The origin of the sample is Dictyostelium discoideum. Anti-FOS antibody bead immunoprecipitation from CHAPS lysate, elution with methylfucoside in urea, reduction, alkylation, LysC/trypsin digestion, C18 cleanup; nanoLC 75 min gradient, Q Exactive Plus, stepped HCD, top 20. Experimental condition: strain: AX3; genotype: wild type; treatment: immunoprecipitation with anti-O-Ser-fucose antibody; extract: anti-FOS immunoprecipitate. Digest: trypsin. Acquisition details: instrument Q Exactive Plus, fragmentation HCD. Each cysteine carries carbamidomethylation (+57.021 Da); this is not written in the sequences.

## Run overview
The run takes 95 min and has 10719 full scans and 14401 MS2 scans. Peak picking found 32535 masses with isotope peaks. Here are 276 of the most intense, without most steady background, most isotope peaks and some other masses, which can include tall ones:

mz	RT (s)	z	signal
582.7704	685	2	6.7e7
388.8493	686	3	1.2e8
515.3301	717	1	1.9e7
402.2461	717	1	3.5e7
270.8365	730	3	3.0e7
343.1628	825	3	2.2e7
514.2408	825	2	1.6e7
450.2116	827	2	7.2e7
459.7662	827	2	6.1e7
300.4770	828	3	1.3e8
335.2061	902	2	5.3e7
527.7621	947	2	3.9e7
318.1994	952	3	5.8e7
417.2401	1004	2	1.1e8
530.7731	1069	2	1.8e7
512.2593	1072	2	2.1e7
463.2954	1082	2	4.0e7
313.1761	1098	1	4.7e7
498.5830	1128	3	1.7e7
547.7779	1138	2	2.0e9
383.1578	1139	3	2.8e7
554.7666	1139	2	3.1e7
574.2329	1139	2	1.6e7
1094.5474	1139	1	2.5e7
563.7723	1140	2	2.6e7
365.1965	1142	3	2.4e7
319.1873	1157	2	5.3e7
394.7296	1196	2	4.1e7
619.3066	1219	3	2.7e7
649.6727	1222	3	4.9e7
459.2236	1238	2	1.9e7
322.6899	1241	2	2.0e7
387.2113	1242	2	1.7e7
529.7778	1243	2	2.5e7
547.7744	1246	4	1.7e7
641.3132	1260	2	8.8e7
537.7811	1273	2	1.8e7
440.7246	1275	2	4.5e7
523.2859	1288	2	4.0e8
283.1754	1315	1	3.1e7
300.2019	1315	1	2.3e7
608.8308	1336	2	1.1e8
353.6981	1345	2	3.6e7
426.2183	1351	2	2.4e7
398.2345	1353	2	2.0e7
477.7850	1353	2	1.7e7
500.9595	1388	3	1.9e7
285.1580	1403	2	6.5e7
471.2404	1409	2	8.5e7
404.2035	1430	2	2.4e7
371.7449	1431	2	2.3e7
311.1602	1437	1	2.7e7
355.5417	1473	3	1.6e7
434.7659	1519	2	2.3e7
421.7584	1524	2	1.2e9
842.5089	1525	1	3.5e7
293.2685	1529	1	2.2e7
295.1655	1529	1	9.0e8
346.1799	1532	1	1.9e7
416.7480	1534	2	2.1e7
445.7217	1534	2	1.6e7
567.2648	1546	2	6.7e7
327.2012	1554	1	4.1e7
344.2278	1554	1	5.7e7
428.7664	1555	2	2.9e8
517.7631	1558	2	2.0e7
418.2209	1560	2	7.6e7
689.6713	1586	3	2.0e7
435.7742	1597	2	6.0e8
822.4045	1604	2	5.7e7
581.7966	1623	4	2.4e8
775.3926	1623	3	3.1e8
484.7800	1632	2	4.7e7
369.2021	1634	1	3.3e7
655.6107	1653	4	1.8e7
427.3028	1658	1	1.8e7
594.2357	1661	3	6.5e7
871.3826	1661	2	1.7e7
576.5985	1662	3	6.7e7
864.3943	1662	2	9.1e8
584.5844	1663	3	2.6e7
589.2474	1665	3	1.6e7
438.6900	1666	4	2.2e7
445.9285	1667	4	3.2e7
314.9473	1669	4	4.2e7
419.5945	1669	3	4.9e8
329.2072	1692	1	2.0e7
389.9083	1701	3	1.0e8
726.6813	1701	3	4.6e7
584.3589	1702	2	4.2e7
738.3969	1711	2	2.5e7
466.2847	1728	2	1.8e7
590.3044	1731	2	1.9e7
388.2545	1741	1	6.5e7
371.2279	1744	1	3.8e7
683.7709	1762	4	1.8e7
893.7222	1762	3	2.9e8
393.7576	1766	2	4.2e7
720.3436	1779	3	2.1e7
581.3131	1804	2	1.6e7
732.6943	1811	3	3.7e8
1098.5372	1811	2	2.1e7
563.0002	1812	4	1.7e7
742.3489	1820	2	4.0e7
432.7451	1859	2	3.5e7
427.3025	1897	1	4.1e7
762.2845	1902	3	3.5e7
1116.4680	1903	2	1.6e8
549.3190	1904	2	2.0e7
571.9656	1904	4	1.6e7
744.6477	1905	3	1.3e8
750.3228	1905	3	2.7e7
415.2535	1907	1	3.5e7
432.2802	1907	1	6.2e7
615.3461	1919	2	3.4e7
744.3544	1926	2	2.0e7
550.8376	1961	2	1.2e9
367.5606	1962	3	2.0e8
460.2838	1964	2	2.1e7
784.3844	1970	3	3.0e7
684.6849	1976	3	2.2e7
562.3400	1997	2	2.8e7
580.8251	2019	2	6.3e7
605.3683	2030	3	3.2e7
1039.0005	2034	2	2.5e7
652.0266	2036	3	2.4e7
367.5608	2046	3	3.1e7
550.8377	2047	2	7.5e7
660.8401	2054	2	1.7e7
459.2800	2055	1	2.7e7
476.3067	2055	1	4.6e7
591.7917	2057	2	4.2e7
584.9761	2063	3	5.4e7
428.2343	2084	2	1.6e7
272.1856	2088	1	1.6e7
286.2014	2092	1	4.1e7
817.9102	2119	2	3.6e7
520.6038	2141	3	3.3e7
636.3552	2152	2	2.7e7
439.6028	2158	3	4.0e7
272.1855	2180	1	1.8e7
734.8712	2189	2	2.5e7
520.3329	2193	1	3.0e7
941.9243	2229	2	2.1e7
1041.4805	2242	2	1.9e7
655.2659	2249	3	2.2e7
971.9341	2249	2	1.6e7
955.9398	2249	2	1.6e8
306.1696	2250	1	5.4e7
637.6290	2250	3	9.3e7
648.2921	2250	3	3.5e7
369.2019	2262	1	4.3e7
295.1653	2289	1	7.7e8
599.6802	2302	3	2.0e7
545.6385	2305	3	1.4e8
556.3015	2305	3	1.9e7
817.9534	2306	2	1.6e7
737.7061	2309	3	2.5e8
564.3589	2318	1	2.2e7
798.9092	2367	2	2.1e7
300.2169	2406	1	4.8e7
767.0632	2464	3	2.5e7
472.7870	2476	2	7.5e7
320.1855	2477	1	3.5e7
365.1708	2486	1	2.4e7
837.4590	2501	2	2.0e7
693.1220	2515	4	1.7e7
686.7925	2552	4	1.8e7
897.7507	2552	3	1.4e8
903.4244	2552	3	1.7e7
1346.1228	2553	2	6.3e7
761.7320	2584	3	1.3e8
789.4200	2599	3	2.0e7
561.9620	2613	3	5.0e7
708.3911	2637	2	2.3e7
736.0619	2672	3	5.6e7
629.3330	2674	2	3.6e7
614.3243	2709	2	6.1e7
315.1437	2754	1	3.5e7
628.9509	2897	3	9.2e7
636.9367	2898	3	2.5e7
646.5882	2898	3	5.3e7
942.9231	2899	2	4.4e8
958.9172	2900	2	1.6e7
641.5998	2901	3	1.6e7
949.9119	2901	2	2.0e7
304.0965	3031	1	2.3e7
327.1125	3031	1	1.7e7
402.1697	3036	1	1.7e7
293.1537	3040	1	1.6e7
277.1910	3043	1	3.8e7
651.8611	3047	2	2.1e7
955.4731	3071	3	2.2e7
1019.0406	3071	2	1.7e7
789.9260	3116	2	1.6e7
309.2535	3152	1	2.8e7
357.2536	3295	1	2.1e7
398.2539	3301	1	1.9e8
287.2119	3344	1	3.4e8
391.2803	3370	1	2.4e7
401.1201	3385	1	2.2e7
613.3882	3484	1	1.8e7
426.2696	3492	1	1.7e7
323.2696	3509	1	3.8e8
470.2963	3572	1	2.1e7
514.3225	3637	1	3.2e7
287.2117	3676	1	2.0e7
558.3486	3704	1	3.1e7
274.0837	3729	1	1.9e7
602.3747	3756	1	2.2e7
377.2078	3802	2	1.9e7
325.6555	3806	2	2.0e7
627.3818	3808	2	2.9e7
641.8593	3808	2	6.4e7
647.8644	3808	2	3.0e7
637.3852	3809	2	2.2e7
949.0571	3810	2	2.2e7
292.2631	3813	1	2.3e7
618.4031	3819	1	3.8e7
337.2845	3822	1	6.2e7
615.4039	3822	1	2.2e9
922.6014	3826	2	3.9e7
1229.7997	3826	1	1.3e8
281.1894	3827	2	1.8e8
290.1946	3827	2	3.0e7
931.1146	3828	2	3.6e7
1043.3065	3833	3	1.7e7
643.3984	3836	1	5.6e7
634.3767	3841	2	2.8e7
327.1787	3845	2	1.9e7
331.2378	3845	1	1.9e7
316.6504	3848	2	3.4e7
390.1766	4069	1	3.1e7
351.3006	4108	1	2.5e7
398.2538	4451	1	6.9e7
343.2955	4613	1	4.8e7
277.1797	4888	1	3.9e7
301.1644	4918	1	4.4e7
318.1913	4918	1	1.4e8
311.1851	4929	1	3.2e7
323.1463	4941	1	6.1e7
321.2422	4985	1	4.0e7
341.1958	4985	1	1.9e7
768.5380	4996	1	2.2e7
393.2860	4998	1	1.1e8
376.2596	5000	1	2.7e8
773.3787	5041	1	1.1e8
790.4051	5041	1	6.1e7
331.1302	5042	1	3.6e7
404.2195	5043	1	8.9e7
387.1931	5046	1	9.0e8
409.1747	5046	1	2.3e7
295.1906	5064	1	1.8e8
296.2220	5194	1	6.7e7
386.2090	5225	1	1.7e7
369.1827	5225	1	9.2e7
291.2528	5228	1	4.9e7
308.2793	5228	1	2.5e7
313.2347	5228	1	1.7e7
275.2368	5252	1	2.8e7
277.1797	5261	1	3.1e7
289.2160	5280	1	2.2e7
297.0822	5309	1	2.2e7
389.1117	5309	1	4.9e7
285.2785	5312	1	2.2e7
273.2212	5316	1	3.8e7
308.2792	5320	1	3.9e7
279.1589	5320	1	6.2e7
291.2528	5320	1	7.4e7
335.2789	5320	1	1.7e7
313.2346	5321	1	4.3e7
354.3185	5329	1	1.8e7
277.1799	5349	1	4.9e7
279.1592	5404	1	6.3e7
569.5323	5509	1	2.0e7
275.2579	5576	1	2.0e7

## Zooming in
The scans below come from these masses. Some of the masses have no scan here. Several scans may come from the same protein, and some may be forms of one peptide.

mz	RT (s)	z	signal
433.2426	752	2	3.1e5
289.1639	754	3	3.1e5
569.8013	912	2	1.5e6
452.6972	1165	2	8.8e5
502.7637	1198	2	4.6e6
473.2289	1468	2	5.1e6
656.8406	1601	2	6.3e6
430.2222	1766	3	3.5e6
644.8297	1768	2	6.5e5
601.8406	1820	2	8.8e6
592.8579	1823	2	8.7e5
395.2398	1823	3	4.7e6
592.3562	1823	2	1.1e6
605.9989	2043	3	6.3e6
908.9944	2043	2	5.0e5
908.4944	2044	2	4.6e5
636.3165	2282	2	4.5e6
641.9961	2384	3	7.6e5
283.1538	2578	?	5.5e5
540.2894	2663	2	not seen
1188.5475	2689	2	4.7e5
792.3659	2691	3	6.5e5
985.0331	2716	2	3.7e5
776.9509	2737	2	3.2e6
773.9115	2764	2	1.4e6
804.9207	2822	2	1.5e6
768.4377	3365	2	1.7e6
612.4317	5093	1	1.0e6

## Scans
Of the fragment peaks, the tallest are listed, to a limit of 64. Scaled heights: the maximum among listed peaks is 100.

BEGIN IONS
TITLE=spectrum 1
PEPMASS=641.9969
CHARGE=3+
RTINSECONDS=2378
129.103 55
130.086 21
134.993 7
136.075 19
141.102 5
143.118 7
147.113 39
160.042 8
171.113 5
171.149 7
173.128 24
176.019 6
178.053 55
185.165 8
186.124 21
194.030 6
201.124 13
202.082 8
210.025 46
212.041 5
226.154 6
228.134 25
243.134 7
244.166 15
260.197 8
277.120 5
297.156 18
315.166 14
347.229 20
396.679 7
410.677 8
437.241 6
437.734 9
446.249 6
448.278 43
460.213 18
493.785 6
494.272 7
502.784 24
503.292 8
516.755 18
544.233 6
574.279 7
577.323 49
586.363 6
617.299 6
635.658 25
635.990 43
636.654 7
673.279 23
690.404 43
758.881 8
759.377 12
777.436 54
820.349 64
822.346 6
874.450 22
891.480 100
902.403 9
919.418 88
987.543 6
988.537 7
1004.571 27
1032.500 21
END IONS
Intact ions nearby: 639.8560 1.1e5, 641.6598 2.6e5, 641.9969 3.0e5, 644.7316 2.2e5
Top candidate: GKENDEFVINSLETSIK picked at isotope +1, probability 0.99
Ion assignments: 147.113 -> y1 | 260.197 -> y2 | 347.229 -> y3 | 448.278 -> y4 | 577.323 -> y5 | 690.404 -> y6 | 777.436 -> y7 | 891.480 -> y8 | 1004.571 -> y9 | 502.784 -> y9²⁺ | 186.124 -> b2 | 315.166 -> b3 | 544.233 -> b5 | 673.279 -> b6 | 820.349 -> b7 | 410.677 -> b7²⁺ | 919.418 -> b8 | 460.213 -> b8²⁺ | 1032.500 -> b9 | 516.755 -> b9²⁺ | 129.103 -> y1-H2O | 130.086 -> y1-NH3 | 874.450 -> y8-NH3 | 437.241 -> y8-H2O²⁺ | 437.734 -> y8-NH3²⁺ | 987.543 -> y9-NH3 | 493.785 -> y9-H2O²⁺ | 494.272 -> y9-NH3²⁺ | 297.156 -> b3-H2O | 635.658 -> prec-H2O³⁺ | 635.990 -> prec-NH3³⁺ | 173.128 -> internal-SL-CO | 201.124 -> internal-SL | 202.082 -> internal-NS | 228.134 -> internal-IN | 243.134 -> internal-LE | 277.120 -> internal-EF

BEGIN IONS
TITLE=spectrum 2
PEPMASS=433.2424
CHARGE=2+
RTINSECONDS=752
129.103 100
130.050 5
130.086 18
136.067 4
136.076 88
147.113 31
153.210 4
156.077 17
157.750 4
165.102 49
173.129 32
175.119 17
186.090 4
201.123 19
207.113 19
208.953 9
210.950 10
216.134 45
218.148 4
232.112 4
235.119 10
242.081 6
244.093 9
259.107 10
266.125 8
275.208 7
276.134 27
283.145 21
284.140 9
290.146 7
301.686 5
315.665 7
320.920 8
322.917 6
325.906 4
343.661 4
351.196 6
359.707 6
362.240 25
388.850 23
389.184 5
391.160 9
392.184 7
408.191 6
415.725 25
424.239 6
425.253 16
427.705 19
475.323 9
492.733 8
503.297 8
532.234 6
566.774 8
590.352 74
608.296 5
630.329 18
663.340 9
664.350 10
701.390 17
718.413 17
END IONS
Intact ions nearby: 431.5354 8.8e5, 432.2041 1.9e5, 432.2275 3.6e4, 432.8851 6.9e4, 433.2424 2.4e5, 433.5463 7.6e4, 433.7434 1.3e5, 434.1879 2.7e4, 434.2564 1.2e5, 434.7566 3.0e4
Top candidate: FQDISKK, probability 0.99
Ion assignments: 147.113 -> y1 | 275.208 -> y2 | 362.240 -> y3 | 475.323 -> y4 | 590.352 -> y5 | 718.413 -> y6 | 359.707 -> y6²⁺ | 276.134 -> b2 | 391.160 -> b3 | 129.103 -> y1-H2O | 130.086 -> y1-NH3 | 701.390 -> y6-NH3 | 351.196 -> y6-NH3²⁺ | 259.107 -> b2-NH3 | 424.239 -> prec-H2O²⁺

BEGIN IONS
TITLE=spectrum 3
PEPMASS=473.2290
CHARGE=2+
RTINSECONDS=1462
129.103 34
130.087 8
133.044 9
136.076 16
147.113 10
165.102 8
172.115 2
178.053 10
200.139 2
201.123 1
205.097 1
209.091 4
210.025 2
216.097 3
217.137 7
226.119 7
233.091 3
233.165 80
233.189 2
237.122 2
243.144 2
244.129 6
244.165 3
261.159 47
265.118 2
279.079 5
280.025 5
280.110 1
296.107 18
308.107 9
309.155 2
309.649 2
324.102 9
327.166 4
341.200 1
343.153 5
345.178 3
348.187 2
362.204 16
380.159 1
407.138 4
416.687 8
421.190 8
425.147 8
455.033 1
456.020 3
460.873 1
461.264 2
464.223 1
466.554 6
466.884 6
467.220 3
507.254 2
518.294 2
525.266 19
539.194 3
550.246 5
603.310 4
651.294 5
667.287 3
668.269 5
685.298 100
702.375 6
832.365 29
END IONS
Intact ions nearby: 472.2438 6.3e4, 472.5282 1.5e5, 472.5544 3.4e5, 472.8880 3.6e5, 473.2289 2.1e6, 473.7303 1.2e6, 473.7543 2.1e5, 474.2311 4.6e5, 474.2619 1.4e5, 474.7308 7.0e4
Top candidate: LFCYTNK, probability 0.99
Ion assignments: 147.113 -> y1 | 362.204 -> y3 | 525.266 -> y4 | 343.153 -> y5²⁺ | 832.365 -> y6 | 416.687 -> y6²⁺ | 261.159 -> b2 | 421.190 -> b3 | 685.298 -> b5 | 129.103 -> y1-H2O | 130.087 -> y1-NH3 | 243.144 -> y2-H2O | 244.129 -> y2-NH3 | 345.178 -> y3-NH3 | 507.254 -> y4-H2O | 668.269 -> y5-NH3 | 667.287 -> b5-H2O | 233.165 -> a2 | 464.223 -> prec-H2O²⁺ | 216.097 -> internal-TN | 237.122 -> internal-YT-CO | 265.118 -> internal-YT | 280.110 -> internal-FC-CO | 296.107 -> internal-CY-CO | 308.107 -> internal-FC | 324.102 -> internal-CY | 407.138 -> internal-CYT-H2O | 425.147 -> internal-CYT | 539.194 -> internal-CYTN | 133.044 -> immonium C(cam) | 136.076 -> immonium Y

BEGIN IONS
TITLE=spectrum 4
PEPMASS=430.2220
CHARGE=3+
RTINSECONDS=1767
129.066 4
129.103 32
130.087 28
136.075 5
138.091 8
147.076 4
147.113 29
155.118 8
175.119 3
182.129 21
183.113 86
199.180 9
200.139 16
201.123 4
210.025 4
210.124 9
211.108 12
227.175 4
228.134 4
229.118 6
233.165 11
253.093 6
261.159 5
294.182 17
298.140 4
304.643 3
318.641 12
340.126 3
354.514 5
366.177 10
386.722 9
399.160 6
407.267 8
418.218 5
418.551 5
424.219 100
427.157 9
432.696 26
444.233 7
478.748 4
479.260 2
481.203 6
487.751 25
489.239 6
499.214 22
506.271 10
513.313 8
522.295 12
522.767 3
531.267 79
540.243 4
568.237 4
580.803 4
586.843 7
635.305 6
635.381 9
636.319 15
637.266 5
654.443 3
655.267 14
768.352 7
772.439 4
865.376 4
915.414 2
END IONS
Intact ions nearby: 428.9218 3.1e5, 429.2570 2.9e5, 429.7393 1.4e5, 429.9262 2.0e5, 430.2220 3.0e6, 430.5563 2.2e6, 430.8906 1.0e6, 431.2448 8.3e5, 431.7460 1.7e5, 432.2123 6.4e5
Top candidate: QVSSDHIDLFK, probability 0.99
Ion assignments: 147.113 -> y1 | 294.182 -> y2 | 407.267 -> y3 | 522.295 -> y4 | 635.381 -> y5 | 772.439 -> y6 | 386.722 -> y6²⁺ | 444.233 -> y7²⁺ | 487.751 -> y8²⁺ | 531.267 -> y9²⁺ | 354.514 -> y9³⁺ | 580.803 -> y10²⁺ | 228.134 -> b2 | 129.103 -> y1-H2O | 130.087 -> y1-NH3 | 478.748 -> y8-H2O²⁺ | 210.124 -> b2-H2O | 211.108 -> b2-NH3 | 298.140 -> b3-NH3 | 499.214 -> b5-H2O | 637.266 -> b6-NH3 | 318.641 -> b6-H2O²⁺ | 865.376 -> b8-NH3 | 432.696 -> b8-H2O²⁺ | 489.239 -> b9-H2O²⁺ | 200.139 -> a2 | 424.219 -> prec-H2O³⁺ | 201.123 -> internal-ID-CO | 229.118 -> internal-ID | 233.165 -> internal-LF-CO | 253.093 -> internal-DH | 261.159 -> internal-LF | 340.126 -> internal-SDH | 366.177 -> internal-DHI | 427.157 -> internal-SSDH | 479.260 -> internal-HIDL | 481.203 -> internal-DHID

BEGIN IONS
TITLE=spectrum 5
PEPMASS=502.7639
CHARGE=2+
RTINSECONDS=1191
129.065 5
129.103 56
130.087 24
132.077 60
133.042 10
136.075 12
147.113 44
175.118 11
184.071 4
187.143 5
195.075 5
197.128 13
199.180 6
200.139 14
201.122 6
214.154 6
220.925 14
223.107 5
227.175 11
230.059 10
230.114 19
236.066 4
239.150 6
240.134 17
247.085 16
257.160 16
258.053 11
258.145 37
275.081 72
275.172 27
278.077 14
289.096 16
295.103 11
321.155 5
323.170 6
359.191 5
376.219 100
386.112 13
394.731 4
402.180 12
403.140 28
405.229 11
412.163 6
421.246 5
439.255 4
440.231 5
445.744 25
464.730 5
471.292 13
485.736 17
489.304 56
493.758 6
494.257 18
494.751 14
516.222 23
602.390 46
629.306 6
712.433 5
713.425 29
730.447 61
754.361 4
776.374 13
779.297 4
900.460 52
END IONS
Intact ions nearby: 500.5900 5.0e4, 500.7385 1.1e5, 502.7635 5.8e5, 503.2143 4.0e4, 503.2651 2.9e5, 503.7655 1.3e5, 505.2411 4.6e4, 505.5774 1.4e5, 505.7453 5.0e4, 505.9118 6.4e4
Top candidate: NCQLLTQK, probability 0.99
Ion assignments: 147.113 -> y1 | 275.172 -> y2 | 376.219 -> y3 | 489.304 -> y4 | 602.390 -> y5 | 730.447 -> y6 | 445.744 -> y7²⁺ | 275.081 -> b2 | 403.140 -> b3 | 516.222 -> b4 | 629.306 -> b5 | 129.103 -> y1-H2O | 130.087 -> y1-NH3 | 257.160 -> y2-H2O | 258.145 -> y2-NH3 | 359.191 -> y3-NH3 | 471.292 -> y4-H2O | 712.433 -> y6-H2O | 713.425 -> y6-NH3 | 258.053 -> b2-NH3 | 386.112 -> b3-NH3 | 247.085 -> a2 | 493.758 -> prec-H2O²⁺ | 199.180 -> internal-LL-CO | 227.175 -> internal-LL | 230.114 -> internal-TQ | 289.096 -> internal-CQ | 402.180 -> internal-CQL | 133.042 -> immonium C(cam)

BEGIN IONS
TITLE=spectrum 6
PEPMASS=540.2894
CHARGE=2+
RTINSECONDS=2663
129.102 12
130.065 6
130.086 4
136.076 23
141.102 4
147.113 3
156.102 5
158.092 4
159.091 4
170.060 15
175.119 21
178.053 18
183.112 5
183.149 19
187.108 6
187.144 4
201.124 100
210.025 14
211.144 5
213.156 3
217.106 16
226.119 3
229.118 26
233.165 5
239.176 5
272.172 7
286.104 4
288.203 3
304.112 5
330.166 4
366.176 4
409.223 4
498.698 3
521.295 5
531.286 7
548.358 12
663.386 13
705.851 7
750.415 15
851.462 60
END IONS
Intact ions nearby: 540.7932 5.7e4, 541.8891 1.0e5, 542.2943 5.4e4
Top candidate: DITSDIFLR, probability 0.95
Ion assignments: 175.119 -> y1 | 288.203 -> y2 | 548.358 -> y4 | 663.386 -> y5 | 750.415 -> y6 | 851.462 -> y7 | 229.118 -> b2 | 330.166 -> b3 | 158.092 -> y1-NH3 | 201.124 -> a2 | 531.286 -> prec-H2O²⁺ | 286.104 -> internal-TSD-H2O | 304.112 -> internal-TSD

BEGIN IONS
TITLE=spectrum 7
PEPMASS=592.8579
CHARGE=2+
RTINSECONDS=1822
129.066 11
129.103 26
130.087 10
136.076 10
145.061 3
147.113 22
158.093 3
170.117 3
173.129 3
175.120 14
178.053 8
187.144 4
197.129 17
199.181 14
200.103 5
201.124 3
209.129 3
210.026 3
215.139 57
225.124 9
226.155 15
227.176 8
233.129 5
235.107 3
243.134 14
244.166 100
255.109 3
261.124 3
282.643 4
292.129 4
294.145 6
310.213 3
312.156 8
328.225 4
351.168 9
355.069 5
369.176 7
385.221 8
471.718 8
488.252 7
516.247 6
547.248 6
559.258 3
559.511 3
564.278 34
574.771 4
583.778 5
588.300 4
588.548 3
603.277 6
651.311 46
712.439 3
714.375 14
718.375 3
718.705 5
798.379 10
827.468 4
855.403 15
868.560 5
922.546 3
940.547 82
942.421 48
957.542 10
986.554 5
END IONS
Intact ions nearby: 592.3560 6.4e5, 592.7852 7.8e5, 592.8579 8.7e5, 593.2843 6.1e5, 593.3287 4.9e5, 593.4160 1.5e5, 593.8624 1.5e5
Top candidate: LLTIDRLDPK picked at isotope +1, probability 0.98
Ion assignments: 147.113 -> y1 | 244.166 -> y2 | 957.542 -> y8 | 227.176 -> b2 | 328.225 -> b3 | 712.439 -> b6 | 940.547 -> b8 | 129.103 -> y1-H2O | 130.087 -> y1-NH3 | 226.155 -> y2-H2O | 310.213 -> b3-H2O | 922.546 -> b8-H2O | 199.181 -> a2 | 385.221 -> internal-IDR

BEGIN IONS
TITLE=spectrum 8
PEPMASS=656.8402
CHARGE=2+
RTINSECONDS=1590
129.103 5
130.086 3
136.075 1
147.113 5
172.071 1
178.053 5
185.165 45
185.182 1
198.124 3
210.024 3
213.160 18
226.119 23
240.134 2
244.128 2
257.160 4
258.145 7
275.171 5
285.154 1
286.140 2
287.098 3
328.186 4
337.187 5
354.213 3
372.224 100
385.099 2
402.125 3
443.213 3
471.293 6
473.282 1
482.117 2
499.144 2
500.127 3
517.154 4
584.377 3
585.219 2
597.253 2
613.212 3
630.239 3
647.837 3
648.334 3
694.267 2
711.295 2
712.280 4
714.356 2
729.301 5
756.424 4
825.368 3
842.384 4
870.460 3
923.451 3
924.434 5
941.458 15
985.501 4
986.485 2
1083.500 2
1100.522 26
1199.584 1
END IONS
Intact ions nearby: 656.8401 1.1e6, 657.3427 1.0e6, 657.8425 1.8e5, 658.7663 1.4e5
Top candidate: LVDDNGDLVPQK, probability 0.99
Ion assignments: 147.113 -> y1 | 275.171 -> y2 | 372.224 -> y3 | 471.293 -> y4 | 584.377 -> y5 | 756.424 -> y7 | 870.460 -> y8 | 985.501 -> y9 | 1100.522 -> y10 | 1199.584 -> y11 | 213.160 -> b2 | 328.186 -> b3 | 443.213 -> b4 | 729.301 -> b7 | 842.384 -> b8 | 941.458 -> b9 | 129.103 -> y1-H2O | 130.086 -> y1-NH3 | 257.160 -> y2-H2O | 258.145 -> y2-NH3 | 354.213 -> y3-H2O | 1083.500 -> y10-NH3 | 597.253 -> b6-NH3 | 711.295 -> b7-H2O | 712.280 -> b7-NH3 | 825.368 -> b8-NH3 | 923.451 -> b9-H2O | 924.434 -> b9-NH3 | 185.165 -> a2 | 647.837 -> prec-H2O²⁺ | 648.334 -> prec-NH3²⁺ | 172.071 -> internal-NG | 198.124 -> internal-PQ-CO | 226.119 -> internal-PQ | 286.140 -> internal-GDL | 287.098 -> internal-DNG | 402.125 -> internal-DDNG

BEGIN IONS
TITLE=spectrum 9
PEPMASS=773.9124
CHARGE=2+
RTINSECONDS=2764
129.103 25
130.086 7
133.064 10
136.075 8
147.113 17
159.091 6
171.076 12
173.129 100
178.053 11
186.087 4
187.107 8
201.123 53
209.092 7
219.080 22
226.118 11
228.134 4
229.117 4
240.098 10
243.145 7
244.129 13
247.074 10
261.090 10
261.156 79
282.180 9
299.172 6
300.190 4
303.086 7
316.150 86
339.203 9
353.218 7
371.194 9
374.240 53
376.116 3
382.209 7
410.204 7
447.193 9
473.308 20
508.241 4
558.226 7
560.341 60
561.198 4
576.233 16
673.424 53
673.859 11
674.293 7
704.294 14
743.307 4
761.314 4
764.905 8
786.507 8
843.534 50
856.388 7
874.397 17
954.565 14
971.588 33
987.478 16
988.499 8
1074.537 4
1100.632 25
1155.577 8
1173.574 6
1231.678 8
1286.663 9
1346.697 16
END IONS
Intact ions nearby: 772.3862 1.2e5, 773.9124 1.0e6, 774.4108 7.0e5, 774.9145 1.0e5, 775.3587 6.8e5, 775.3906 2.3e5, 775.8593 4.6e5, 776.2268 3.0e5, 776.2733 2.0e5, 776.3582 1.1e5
Top candidate: SLDMEQGIISVINK, probability 0.99
Ion assignments: 147.113 -> y1 | 261.156 -> y2 | 374.240 -> y3 | 473.308 -> y4 | 560.341 -> y5 | 673.424 -> y6 | 786.507 -> y7 | 843.534 -> y8 | 971.588 -> y9 | 1100.632 -> y10 | 1231.678 -> y11 | 1346.697 -> y12 | 673.859 -> y12²⁺ | 201.123 -> b2 | 316.150 -> b3 | 447.193 -> b4 | 576.233 -> b5 | 704.294 -> b6 | 761.314 -> b7 | 874.397 -> b8 | 987.478 -> b9 | 1173.574 -> b11 | 1286.663 -> b12 | 129.103 -> y1-H2O | 130.086 -> y1-NH3 | 243.145 -> y2-H2O | 244.129 -> y2-NH3 | 954.565 -> y9-NH3 | 558.226 -> b5-H2O | 743.307 -> b7-H2O | 856.388 -> b8-H2O | 1155.577 -> b11-H2O | 173.129 -> a2 | 764.905 -> prec-H2O²⁺ | 186.087 -> internal-QG | 187.107 -> internal-SV | 219.080 -> internal-DM-CO | 228.134 -> internal-IN | 229.117 -> internal-LD | 247.074 -> internal-DM | 261.090 -> internal-ME | 282.180 -> internal-ISV-H2O | 299.172 -> internal-QGI | 300.190 -> internal-ISV | 376.116 -> internal-DME

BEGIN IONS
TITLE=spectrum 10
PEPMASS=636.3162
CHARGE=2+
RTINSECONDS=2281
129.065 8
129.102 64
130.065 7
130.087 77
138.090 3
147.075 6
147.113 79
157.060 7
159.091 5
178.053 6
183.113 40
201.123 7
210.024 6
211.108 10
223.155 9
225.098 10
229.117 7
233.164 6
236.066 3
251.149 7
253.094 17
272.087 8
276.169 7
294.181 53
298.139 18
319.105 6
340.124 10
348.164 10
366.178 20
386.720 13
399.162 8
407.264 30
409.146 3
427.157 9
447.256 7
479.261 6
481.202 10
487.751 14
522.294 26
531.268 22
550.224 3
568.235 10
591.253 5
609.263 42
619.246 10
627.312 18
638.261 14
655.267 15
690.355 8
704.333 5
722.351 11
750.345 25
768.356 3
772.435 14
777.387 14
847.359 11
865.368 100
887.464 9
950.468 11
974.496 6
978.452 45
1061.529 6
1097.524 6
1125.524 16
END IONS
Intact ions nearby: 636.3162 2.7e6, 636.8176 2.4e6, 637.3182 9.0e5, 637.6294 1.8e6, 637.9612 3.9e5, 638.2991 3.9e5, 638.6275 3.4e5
Against scan 4, the neutral mass is about 17.03 Da lighter. Recurring here: that scan's y1, y2, y3, y4, y6, y6²⁺, y8²⁺ and y9²⁺. Moved by the same mass: that scan's b2 to 211.108.
Top candidate: [Gln->pyro-Glu]-QVSSDHIDLFK, probability 0.99
Ion assignments: 147.113 -> y1 | 294.181 -> y2 | 407.264 -> y3 | 522.294 -> y4 | 772.435 -> y6 | 386.720 -> y6²⁺ | 887.464 -> y7 | 974.496 -> y8 | 487.751 -> y8²⁺ | 1061.529 -> y9 | 531.268 -> y9²⁺ | 211.108 -> b2 | 298.139 -> b3 | 750.345 -> b7 | 865.368 -> b8 | 978.452 -> b9 | 1125.524 -> b10 | 129.102 -> y1-H2O | 130.087 -> y1-NH3 | 276.169 -> y2-H2O | 619.246 -> b6-H2O | 847.359 -> b8-H2O | 183.113 -> a2 | 722.351 -> a7 | 1097.524 -> a10 | 627.312 -> prec-H2O²⁺ | 201.123 -> internal-ID-CO | 223.155 -> internal-HI-CO | 225.098 -> internal-DH-CO | 229.117 -> internal-ID | 251.149 -> internal-HI | 253.094 -> internal-DH | 340.124 -> internal-SDH | 366.178 -> internal-DHI | 427.157 -> internal-SSDH | 479.261 -> internal-HIDL | 481.202 -> internal-DHID

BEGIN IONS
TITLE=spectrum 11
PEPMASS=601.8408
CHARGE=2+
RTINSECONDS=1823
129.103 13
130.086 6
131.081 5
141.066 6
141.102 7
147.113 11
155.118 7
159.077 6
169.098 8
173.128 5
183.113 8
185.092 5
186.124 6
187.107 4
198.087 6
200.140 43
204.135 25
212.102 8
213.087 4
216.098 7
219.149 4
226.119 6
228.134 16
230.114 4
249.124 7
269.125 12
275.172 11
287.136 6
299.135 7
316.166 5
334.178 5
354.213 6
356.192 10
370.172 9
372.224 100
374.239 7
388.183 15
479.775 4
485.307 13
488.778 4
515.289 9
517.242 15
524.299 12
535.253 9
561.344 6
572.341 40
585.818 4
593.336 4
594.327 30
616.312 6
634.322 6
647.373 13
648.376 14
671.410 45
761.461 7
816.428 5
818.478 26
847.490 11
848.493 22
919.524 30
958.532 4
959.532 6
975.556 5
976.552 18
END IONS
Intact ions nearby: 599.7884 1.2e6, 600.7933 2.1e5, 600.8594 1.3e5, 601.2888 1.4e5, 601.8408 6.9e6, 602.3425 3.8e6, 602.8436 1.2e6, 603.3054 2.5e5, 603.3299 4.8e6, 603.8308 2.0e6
Top candidate: NLQSISSVNLK, probability 0.99
Ion assignments: 147.113 -> y1 | 374.239 -> y3 | 647.373 -> y6 | 847.490 -> y8 | 975.556 -> y9 | 228.134 -> b2 | 356.192 -> b3 | 129.103 -> y1-H2O | 130.086 -> y1-NH3 | 372.224 -> y7-NH3²⁺ | 958.532 -> y9-NH3 | 200.140 -> a2 | 593.336 -> prec-NH3²⁺ | 388.183 -> internal-SSVN

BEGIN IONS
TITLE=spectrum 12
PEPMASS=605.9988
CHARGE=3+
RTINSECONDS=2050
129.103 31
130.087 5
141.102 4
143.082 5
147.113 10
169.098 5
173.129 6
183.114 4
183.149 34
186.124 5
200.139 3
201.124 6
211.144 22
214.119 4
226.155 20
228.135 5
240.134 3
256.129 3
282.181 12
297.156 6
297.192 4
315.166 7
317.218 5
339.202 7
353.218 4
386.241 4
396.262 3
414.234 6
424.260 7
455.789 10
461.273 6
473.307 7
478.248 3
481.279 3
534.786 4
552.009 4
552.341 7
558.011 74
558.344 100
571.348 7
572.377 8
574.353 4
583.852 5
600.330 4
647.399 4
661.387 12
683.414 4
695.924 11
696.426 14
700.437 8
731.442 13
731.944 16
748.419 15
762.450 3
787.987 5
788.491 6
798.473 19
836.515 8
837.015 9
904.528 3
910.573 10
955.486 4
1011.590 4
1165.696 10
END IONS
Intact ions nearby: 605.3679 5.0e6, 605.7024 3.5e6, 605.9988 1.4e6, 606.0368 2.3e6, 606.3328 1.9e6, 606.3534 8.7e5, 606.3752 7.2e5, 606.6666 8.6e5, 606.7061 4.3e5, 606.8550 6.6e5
Top candidate: IKDQENLNLSSLSNIK, probability 0.90
Ion assignments: 147.113 -> y1 | 461.273 -> y4 | 574.353 -> y5 | 661.387 -> y6 | 748.419 -> y7 | 955.486 -> b8 | 478.248 -> b8²⁺ | 534.786 -> b9²⁺ | 129.103 -> y1-H2O | 130.087 -> y1-NH3 | 339.202 -> b3-H2O | 600.330 -> prec-NH3³⁺
Likely also present: AAPLAPKPGTPLQVGVGLK, charge 3, m/z 605.37; its peaks: 143.082 -> b2 | 240.134 -> b3 | 317.218 -> y3 | 353.218 -> b4 | 473.307 -> y5 | 572.377 -> y6 | 700.437 -> y7 | 904.528 -> b10 | 910.573 -> y9 | 1165.696 -> y12

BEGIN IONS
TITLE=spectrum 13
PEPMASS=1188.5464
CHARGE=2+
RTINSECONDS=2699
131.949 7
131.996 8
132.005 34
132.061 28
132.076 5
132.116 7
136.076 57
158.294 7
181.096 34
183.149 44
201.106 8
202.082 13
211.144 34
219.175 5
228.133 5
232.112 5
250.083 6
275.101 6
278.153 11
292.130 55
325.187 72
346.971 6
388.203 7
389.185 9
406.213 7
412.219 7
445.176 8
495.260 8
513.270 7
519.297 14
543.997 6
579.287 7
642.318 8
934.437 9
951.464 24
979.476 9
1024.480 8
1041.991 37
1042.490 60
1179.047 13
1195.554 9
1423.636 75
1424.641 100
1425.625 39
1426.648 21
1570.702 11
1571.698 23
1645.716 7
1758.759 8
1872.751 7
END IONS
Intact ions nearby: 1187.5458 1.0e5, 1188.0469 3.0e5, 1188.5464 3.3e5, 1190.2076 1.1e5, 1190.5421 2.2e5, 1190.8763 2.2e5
Top candidate: YQPLNSTFPMSESNCVLQMK picked at isotope +2, probability 0.98
Ion assignments: 278.153 -> y2 | 406.213 -> y3 | 519.297 -> y4 | 979.476 -> y8 | 1195.554 -> y10 | 1423.636 -> y12 | 1570.702 -> y13 | 1758.759 -> y15 | 1041.991 -> y18²⁺ | 292.130 -> b2 | 389.185 -> b3 | 951.464 -> b8 | 388.203 -> y3-H2O | 275.101 -> b2-NH3 | 934.437 -> b8-NH3 | 1179.047 -> prec-NH3²⁺ | 325.187 -> internal-PLN | 412.219 -> internal-PLNS | 445.176 -> internal-PMSE | 513.270 -> internal-PLNST | 136.076 -> immonium Y | 1042.490 -> y18²⁺ M+1 | 1424.641 -> y12 M+1 | 1571.698 -> y13 M+1

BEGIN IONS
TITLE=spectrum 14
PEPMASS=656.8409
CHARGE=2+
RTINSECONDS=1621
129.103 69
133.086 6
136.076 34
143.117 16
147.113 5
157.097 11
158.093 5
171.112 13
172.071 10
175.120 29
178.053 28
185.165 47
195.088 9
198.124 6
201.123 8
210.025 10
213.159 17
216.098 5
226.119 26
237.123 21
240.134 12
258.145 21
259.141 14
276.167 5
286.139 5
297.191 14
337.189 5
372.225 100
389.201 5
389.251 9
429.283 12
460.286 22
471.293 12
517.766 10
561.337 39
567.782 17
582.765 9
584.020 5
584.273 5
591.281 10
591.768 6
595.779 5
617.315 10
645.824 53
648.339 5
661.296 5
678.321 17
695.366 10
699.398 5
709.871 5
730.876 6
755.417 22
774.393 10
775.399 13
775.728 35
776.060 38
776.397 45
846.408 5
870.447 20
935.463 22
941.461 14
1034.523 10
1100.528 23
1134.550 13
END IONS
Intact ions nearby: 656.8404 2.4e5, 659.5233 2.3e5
Same precursor as scan 8. Recurring here: that scan's b2, b9, y1, y3, y4 and y10.
Top candidate: LVDDNGDLVPQK, probability 0.90
Ion assignments: 147.113 -> y1 | 372.225 -> y3 | 471.293 -> y4 | 699.398 -> y6 | 1100.528 -> y10 | 213.159 -> b2 | 941.461 -> b9 | 129.103 -> y1-H2O | 258.145 -> y2-NH3 | 185.165 -> a2 | 648.339 -> prec-NH3²⁺ | 286.139 -> internal-GDL

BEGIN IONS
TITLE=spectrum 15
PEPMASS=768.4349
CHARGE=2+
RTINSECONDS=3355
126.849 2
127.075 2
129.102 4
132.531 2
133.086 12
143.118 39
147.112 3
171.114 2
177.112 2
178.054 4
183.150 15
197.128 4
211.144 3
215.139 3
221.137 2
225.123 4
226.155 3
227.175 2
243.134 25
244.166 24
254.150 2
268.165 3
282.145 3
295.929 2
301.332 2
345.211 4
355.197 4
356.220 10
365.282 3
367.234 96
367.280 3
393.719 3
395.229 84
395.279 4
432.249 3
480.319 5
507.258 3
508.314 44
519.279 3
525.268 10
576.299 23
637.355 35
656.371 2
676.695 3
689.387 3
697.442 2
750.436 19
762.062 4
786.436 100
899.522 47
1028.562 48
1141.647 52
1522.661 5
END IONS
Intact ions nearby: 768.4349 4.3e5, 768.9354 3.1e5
Top candidate: [Gln->pyro-Glu]-QIGILELPIGSSTPK, probability 0.99
Ion assignments: 147.112 -> y1 | 244.166 -> y2 | 345.211 -> y3 | 432.249 -> y4 | 519.279 -> y5 | 576.299 -> y6 | 689.387 -> y7 | 786.436 -> y8 | 393.719 -> y8²⁺ | 899.522 -> y9 | 1028.562 -> y10 | 1141.647 -> y11 | 225.123 -> b2 | 282.145 -> b3 | 395.229 -> b4 | 508.314 -> b5 | 637.355 -> b6 | 750.436 -> b7 | 129.102 -> y1-H2O | 226.155 -> y2-H2O | 197.128 -> a2 | 254.150 -> a3 | 367.234 -> a4 | 480.319 -> a5 | 143.118 -> internal-IG-CO | 171.114 -> internal-IG | 183.150 -> internal-LP-CO | 211.144 -> internal-LP | 215.139 -> internal-LE-CO | 227.175 -> internal-IL | 243.134 -> internal-LE | 268.165 -> internal-PIG | 355.197 -> internal-PIGS | 356.220 -> internal-ILE

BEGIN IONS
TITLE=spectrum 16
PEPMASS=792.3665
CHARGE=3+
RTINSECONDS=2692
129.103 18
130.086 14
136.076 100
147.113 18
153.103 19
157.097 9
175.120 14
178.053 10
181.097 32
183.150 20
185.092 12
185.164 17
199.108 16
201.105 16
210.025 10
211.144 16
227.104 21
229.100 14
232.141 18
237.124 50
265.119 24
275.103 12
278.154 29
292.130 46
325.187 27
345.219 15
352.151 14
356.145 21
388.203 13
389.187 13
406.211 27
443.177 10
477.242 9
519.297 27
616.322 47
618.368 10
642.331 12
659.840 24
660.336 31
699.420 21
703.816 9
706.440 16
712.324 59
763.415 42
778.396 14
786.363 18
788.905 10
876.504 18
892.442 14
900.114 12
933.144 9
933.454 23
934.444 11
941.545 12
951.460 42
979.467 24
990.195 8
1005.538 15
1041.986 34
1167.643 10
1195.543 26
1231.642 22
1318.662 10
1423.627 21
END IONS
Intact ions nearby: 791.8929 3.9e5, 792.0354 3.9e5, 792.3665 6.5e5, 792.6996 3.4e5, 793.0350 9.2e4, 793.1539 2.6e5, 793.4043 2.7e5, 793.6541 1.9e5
Top candidate: YQPLNSTFPMSESNCVLQMK picked at isotope +1, probability 0.99
Ion assignments: 147.113 -> y1 | 278.154 -> y2 | 406.211 -> y3 | 519.297 -> y4 | 618.368 -> y5 | 778.396 -> y6 | 892.442 -> y7 | 979.467 -> y8 | 1195.543 -> y10 | 1423.627 -> y12 | 712.324 -> y12²⁺ | 1041.986 -> y18²⁺ | 292.130 -> b2 | 389.187 -> b3 | 951.460 -> b8 | 129.103 -> y1-H2O | 130.086 -> y1-NH3 | 388.203 -> y3-H2O | 703.816 -> y12-NH3²⁺ | 275.103 -> b2-NH3 | 933.454 -> b8-H2O | 934.444 -> b8-NH3 | 786.363 -> prec-NH3³⁺ | 183.150 -> internal-PL-CO | 201.105 -> internal-PM-CO | 211.144 -> internal-PL | 229.100 -> internal-PM | 325.187 -> internal-PLN | 660.336 -> internal-PLNSTF | 136.076 -> immonium Y

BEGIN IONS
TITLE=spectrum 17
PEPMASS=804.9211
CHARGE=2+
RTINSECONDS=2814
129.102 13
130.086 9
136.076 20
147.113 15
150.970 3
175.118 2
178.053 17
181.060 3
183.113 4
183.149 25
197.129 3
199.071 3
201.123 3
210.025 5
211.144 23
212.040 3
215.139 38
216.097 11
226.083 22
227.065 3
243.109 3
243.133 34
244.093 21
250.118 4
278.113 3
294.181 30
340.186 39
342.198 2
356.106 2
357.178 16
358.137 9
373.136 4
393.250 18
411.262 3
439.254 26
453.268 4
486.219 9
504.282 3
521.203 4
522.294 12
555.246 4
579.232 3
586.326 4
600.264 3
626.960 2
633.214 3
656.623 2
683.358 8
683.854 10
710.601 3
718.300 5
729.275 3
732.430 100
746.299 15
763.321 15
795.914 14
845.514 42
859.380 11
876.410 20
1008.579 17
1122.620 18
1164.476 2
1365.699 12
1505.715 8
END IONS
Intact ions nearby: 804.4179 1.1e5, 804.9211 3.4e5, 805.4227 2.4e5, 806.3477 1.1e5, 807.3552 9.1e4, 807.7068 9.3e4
Top candidate: IENENYLPLEVFK picked at isotope +1, probability 0.99
Ion assignments: 147.113 -> y1 | 294.181 -> y2 | 393.250 -> y3 | 522.294 -> y4 | 732.430 -> y6 | 845.514 -> y7 | 1008.579 -> y8 | 1122.620 -> y9 | 1365.699 -> y11 | 683.358 -> y11²⁺ | 243.133 -> b2 | 357.178 -> b3 | 486.219 -> b4 | 600.264 -> b5 | 763.321 -> b6 | 876.410 -> b7 | 129.102 -> y1-H2O | 130.086 -> y1-NH3 | 504.282 -> y4-H2O | 746.299 -> b6-NH3 | 859.380 -> b7-NH3 | 215.139 -> a2 | 795.914 -> prec-NH3²⁺ | 183.149 -> internal-LP-CO | 211.144 -> internal-LP | 216.097 -> internal-EN-CO | 226.083 -> internal-EN-H2O | 244.093 -> internal-EN | 250.118 -> internal-NY-CO | 278.113 -> internal-NY | 340.186 -> internal-PLE | 358.137 -> internal-NEN | 373.136 -> internal-ENE | 439.254 -> internal-PLEV | 453.268 -> internal-LPLE | 521.203 -> internal-NENY | 586.326 -> internal-PLEVF | 136.076 -> immonium Y | 683.854 -> y11²⁺ M+1

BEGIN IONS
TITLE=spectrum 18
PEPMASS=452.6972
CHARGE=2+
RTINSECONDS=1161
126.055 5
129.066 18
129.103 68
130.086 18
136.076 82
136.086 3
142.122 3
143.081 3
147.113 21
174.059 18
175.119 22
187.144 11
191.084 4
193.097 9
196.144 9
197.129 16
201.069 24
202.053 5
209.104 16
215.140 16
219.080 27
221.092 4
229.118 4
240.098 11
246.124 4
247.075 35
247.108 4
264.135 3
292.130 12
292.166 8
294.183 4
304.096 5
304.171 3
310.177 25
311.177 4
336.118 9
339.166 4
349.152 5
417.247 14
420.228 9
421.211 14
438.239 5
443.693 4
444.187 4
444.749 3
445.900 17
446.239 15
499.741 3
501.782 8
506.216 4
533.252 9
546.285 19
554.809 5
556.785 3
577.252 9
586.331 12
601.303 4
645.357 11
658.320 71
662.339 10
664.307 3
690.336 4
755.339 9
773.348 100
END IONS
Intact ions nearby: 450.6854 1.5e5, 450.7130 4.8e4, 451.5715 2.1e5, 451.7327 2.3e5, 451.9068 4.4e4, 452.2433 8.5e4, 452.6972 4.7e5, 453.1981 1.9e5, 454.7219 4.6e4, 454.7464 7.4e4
Top candidate: MDGYQYK, probability 0.99
Ion assignments: 147.113 -> y1 | 310.177 -> y2 | 438.239 -> y3 | 601.303 -> y4 | 658.320 -> y5 | 773.348 -> y6 | 247.075 -> b2 | 304.096 -> b3 | 129.103 -> y1-H2O | 130.086 -> y1-NH3 | 292.166 -> y2-H2O | 420.228 -> y3-H2O | 421.211 -> y3-NH3 | 755.339 -> y6-H2O | 219.080 -> a2 | 443.693 -> prec-H2O²⁺ | 444.187 -> prec-NH3²⁺ | 193.097 -> internal-GY-CO | 221.092 -> internal-GY | 264.135 -> internal-YQ-CO | 292.130 -> internal-YQ | 336.118 -> internal-DGY | 349.152 -> internal-GYQ | 136.076 -> immonium Y

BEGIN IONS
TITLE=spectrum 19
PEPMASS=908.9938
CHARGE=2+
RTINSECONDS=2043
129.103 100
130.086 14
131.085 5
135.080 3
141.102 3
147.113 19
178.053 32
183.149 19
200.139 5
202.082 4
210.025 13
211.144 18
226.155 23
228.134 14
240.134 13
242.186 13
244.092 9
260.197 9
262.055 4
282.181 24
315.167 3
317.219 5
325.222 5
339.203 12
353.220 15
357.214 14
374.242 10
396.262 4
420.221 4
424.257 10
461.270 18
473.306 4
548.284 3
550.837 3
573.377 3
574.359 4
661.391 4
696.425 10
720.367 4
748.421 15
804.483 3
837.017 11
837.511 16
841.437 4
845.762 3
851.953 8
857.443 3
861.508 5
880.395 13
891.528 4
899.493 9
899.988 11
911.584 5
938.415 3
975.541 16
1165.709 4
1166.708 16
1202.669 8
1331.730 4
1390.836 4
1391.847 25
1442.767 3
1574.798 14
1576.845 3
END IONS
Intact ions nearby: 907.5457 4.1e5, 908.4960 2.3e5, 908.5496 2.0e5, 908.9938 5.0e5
Top candidate: IKDQENLNLSSLSNIK picked at isotope +1, probability 0.99
Ion assignments: 147.113 -> y1 | 260.197 -> y2 | 374.242 -> y3 | 461.270 -> y4 | 574.359 -> y5 | 661.391 -> y6 | 748.421 -> y7 | 861.508 -> y8 | 975.541 -> y9 | 1202.669 -> y11 | 1331.730 -> y12 | 1574.798 -> y14 | 851.953 -> y15²⁺ | 242.186 -> b2 | 357.214 -> b3 | 841.437 -> b7 | 1442.767 -> b13 | 129.103 -> y1-H2O | 130.086 -> y1-NH3 | 339.203 -> b3-H2O | 899.493 -> prec-H2O²⁺ | 899.988 -> prec-NH3²⁺ | 315.167 -> internal-NLS

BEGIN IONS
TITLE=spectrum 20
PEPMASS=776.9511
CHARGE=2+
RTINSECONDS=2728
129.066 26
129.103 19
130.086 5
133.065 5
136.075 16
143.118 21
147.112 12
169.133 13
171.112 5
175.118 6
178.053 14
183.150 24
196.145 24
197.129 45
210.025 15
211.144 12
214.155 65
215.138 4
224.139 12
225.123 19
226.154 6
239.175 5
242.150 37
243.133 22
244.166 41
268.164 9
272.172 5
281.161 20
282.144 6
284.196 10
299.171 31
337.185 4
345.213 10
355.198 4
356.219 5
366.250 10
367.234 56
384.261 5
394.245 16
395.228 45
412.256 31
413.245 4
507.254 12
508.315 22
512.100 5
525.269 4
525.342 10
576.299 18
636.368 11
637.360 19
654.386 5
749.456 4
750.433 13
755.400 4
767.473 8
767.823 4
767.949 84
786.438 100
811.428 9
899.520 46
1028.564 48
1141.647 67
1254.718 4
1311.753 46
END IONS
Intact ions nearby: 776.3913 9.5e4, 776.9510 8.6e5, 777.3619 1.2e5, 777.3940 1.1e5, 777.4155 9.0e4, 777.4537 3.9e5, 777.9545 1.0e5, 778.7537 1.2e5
Compared with scan 15, the neutral mass is about 17.03 Da heavier. Shared peaks include scan 15's y1, y2, y3, y6, y8, y9, y10 and y11. Moved by the same mass: scan 15's b2 to 242.150, b3 to 299.171, b4 to 412.256, b5 to 525.342, b6 to 654.386.
Top candidate: QIGILELPIGSSTPK, probability 0.99
Ion assignments: 147.112 -> y1 | 244.166 -> y2 | 345.213 -> y3 | 576.299 -> y6 | 786.438 -> y8 | 899.520 -> y9 | 1028.564 -> y10 | 1141.647 -> y11 | 1311.753 -> y13 | 242.150 -> b2 | 299.171 -> b3 | 412.256 -> b4 | 525.342 -> b5 | 654.386 -> b6 | 767.473 -> b7 | 129.103 -> y1-H2O | 130.086 -> y1-NH3 | 226.154 -> y2-H2O | 224.139 -> b2-H2O | 225.123 -> b2-NH3 | 281.161 -> b3-H2O | 282.144 -> b3-NH3 | 394.245 -> b4-H2O | 395.228 -> b4-NH3 | 508.315 -> b5-NH3 | 636.368 -> b6-H2O | 637.360 -> b6-NH3 | 749.456 -> b7-H2O | 750.433 -> b7-NH3 | 214.155 -> a2 | 384.261 -> a4 | 767.949 -> prec-H2O²⁺ | 143.118 -> internal-IG-CO | 171.112 -> internal-IG | 183.150 -> internal-LP-CO | 211.144 -> internal-LP | 215.138 -> internal-LE-CO | 243.133 -> internal-LE | 268.164 -> internal-PIG | 284.196 -> internal-IGI | 355.198 -> internal-PIGS | 356.219 -> internal-ILE

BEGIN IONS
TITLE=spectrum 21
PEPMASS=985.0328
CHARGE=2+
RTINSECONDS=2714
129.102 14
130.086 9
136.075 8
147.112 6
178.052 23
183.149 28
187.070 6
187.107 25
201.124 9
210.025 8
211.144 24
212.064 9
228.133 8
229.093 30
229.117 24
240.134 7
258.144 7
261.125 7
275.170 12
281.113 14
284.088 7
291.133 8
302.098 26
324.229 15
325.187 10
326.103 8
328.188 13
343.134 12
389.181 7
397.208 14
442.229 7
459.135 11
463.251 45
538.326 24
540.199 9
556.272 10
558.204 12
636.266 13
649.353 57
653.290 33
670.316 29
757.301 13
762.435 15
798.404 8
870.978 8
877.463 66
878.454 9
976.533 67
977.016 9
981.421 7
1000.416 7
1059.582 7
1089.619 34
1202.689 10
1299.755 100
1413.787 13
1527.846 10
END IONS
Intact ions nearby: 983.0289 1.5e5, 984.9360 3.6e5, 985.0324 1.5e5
Top candidate: IDVNNNPIIVDISVSTQK, probability 0.99
Ion assignments: 147.112 -> y1 | 275.170 -> y2 | 463.251 -> y4 | 649.353 -> y6 | 762.435 -> y7 | 877.463 -> y8 | 976.533 -> y9 | 1089.619 -> y10 | 1202.689 -> y11 | 1299.755 -> y12 | 1413.787 -> y13 | 1527.846 -> y14 | 870.978 -> y16²⁺ | 229.117 -> b2 | 328.188 -> b3 | 442.229 -> b4 | 556.272 -> b5 | 670.316 -> b6 | 129.102 -> y1-H2O | 130.086 -> y1-NH3 | 258.144 -> y2-NH3 | 653.290 -> b6-NH3 | 201.124 -> a2 | 183.149 -> internal-PI-CO | 187.107 -> internal-SV | 211.144 -> internal-PI | 229.093 -> internal-NN | 324.229 -> internal-PII | 325.187 -> internal-NPI | 343.134 -> internal-NNN | 538.326 -> internal-PIIVD

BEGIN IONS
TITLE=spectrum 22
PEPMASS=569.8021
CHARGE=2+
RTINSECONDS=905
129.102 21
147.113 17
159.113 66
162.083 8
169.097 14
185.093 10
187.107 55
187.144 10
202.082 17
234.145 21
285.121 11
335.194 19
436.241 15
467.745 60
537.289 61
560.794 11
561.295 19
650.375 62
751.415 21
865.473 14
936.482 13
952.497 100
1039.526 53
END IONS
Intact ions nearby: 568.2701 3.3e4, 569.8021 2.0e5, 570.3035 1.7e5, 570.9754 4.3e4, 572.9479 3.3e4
Top candidate: VSSNTITTTSK, probability 0.99
Ion assignments: 147.113 -> y1 | 234.145 -> y2 | 335.194 -> y3 | 436.241 -> y4 | 537.289 -> y5 | 650.375 -> y6 | 751.415 -> y7 | 865.473 -> y8 | 952.497 -> y9 | 1039.526 -> y10 | 187.107 -> b2 | 129.102 -> y1-H2O | 467.745 -> y9-H2O²⁺ | 169.097 -> b2-H2O | 159.113 -> a2 | 560.794 -> prec-H2O²⁺ | 561.295 -> prec-NH3²⁺ | 202.082 -> internal-SN

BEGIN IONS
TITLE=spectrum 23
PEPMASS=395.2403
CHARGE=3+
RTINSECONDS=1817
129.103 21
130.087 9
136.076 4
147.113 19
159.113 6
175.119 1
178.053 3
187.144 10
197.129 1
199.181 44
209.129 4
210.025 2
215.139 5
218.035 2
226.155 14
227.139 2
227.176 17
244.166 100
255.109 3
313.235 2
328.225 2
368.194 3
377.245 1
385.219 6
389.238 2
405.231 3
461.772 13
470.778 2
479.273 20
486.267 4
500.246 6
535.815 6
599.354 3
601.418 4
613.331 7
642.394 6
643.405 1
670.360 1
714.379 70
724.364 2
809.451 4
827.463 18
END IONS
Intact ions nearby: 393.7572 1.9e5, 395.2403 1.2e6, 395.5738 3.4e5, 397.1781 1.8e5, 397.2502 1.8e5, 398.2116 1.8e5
Top candidate: LLTIDRLDPK, probability 0.98
Ion assignments: 147.113 -> y1 | 244.166 -> y2 | 479.273 -> y8²⁺ | 535.815 -> y9²⁺ | 227.176 -> b2 | 328.225 -> b3 | 470.778 -> b8²⁺ | 129.103 -> y1-H2O | 130.087 -> y1-NH3 | 226.155 -> y2-H2O | 227.139 -> y2-NH3 | 461.772 -> b8-H2O²⁺ | 199.181 -> a2 | 389.238 -> prec-H2O³⁺ | 187.144 -> internal-LT-CO | 197.129 -> internal-LT-H2O | 215.139 -> internal-LT | 385.219 -> internal-IDR | 486.267 -> internal-TIDR | 500.246 -> internal-DRLD

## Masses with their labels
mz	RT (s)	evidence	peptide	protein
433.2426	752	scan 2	FQDISKK	RCR-type E3 ubiquitin transferase (Q54P29)
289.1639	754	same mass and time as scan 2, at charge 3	FQDISKK	RCR-type E3 ubiquitin transferase (Q54P29)
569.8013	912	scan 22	VSSNTITTTSK	RCR-type E3 ubiquitin transferase (Q54P29)
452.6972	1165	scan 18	MDGYQYK	RCR-type E3 ubiquitin transferase (Q54P29)
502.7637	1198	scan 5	NCQLLTQK	RCR-type E3 ubiquitin transferase (Q54P29)
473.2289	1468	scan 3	LFCYTNK	RCR-type E3 ubiquitin transferase (Q54P29)
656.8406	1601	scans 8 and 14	LVDDNGDLVPQK	RCR-type E3 ubiquitin transferase (Q54P29)
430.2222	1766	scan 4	QVSSDHIDLFK	RCR-type E3 ubiquitin transferase (Q54P29)
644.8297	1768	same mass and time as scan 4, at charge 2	QVSSDHIDLFK	RCR-type E3 ubiquitin transferase (Q54P29)
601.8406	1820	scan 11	NLQSISSVNLK	RCR-type E3 ubiquitin transferase (Q54P29)
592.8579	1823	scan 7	LLTIDRLDPK picked at isotope +1	RCR-type E3 ubiquitin transferase (Q54P29)
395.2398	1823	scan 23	LLTIDRLDPK	RCR-type E3 ubiquitin transferase (Q54P29)
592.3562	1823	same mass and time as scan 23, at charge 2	LLTIDRLDPK	RCR-type E3 ubiquitin transferase (Q54P29)
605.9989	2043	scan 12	IKDQENLNLSSLSNIK	RCR-type E3 ubiquitin transferase (Q54P29)
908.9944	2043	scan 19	IKDQENLNLSSLSNIK picked at isotope +1	RCR-type E3 ubiquitin transferase (Q54P29)
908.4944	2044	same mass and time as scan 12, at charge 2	IKDQENLNLSSLSNIK	RCR-type E3 ubiquitin transferase (Q54P29)
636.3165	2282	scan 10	[Gln->pyro-Glu]-QVSSDHIDLFK	RCR-type E3 ubiquitin transferase (Q54P29)
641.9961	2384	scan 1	GKENDEFVINSLETSIK picked at isotope +1	RCR-type E3 ubiquitin transferase (Q54P29)
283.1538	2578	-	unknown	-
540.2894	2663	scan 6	DITSDIFLR	RCR-type E3 ubiquitin transferase (Q54P29)
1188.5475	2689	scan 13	YQPLNSTFPMSESNCVLQMK picked at isotope +2	RCR-type E3 ubiquitin transferase (Q54P29)
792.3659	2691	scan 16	YQPLNSTFPMSESNCVLQMK picked at isotope +1	RCR-type E3 ubiquitin transferase (Q54P29)
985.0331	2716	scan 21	IDVNNNPIIVDISVSTQK	RCR-type E3 ubiquitin transferase (Q54P29)
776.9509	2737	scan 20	QIGILELPIGSSTPK	RCR-type E3 ubiquitin transferase (Q54P29)
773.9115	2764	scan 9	SLDMEQGIISVINK	RCR-type E3 ubiquitin transferase (Q54P29)
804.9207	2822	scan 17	IENENYLPLEVFK picked at isotope +1	RCR-type E3 ubiquitin transferase (Q54P29)
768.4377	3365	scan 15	[Gln->pyro-Glu]-QIGILELPIGSSTPK	RCR-type E3 ubiquitin transferase (Q54P29)
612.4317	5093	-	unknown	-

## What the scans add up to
- Scans 1, 2, 3, 4, 5, 6, 7, 8, 9, 10, 11, 12, 13, 14, 15, 16, 17, 18, 19, 20, 21, 22 and 23: 17 peptides of RCR-type E3 ubiquitin transferase (DDB_G0284853, Q54P29). These scans cover residues 2-12, 55-61, 68-99, 105-112, 166-174, 278-290, 293-299, 308-324, 402-415, 447-461, 514-551, 627-651 and 654-663 of its 4164 residues.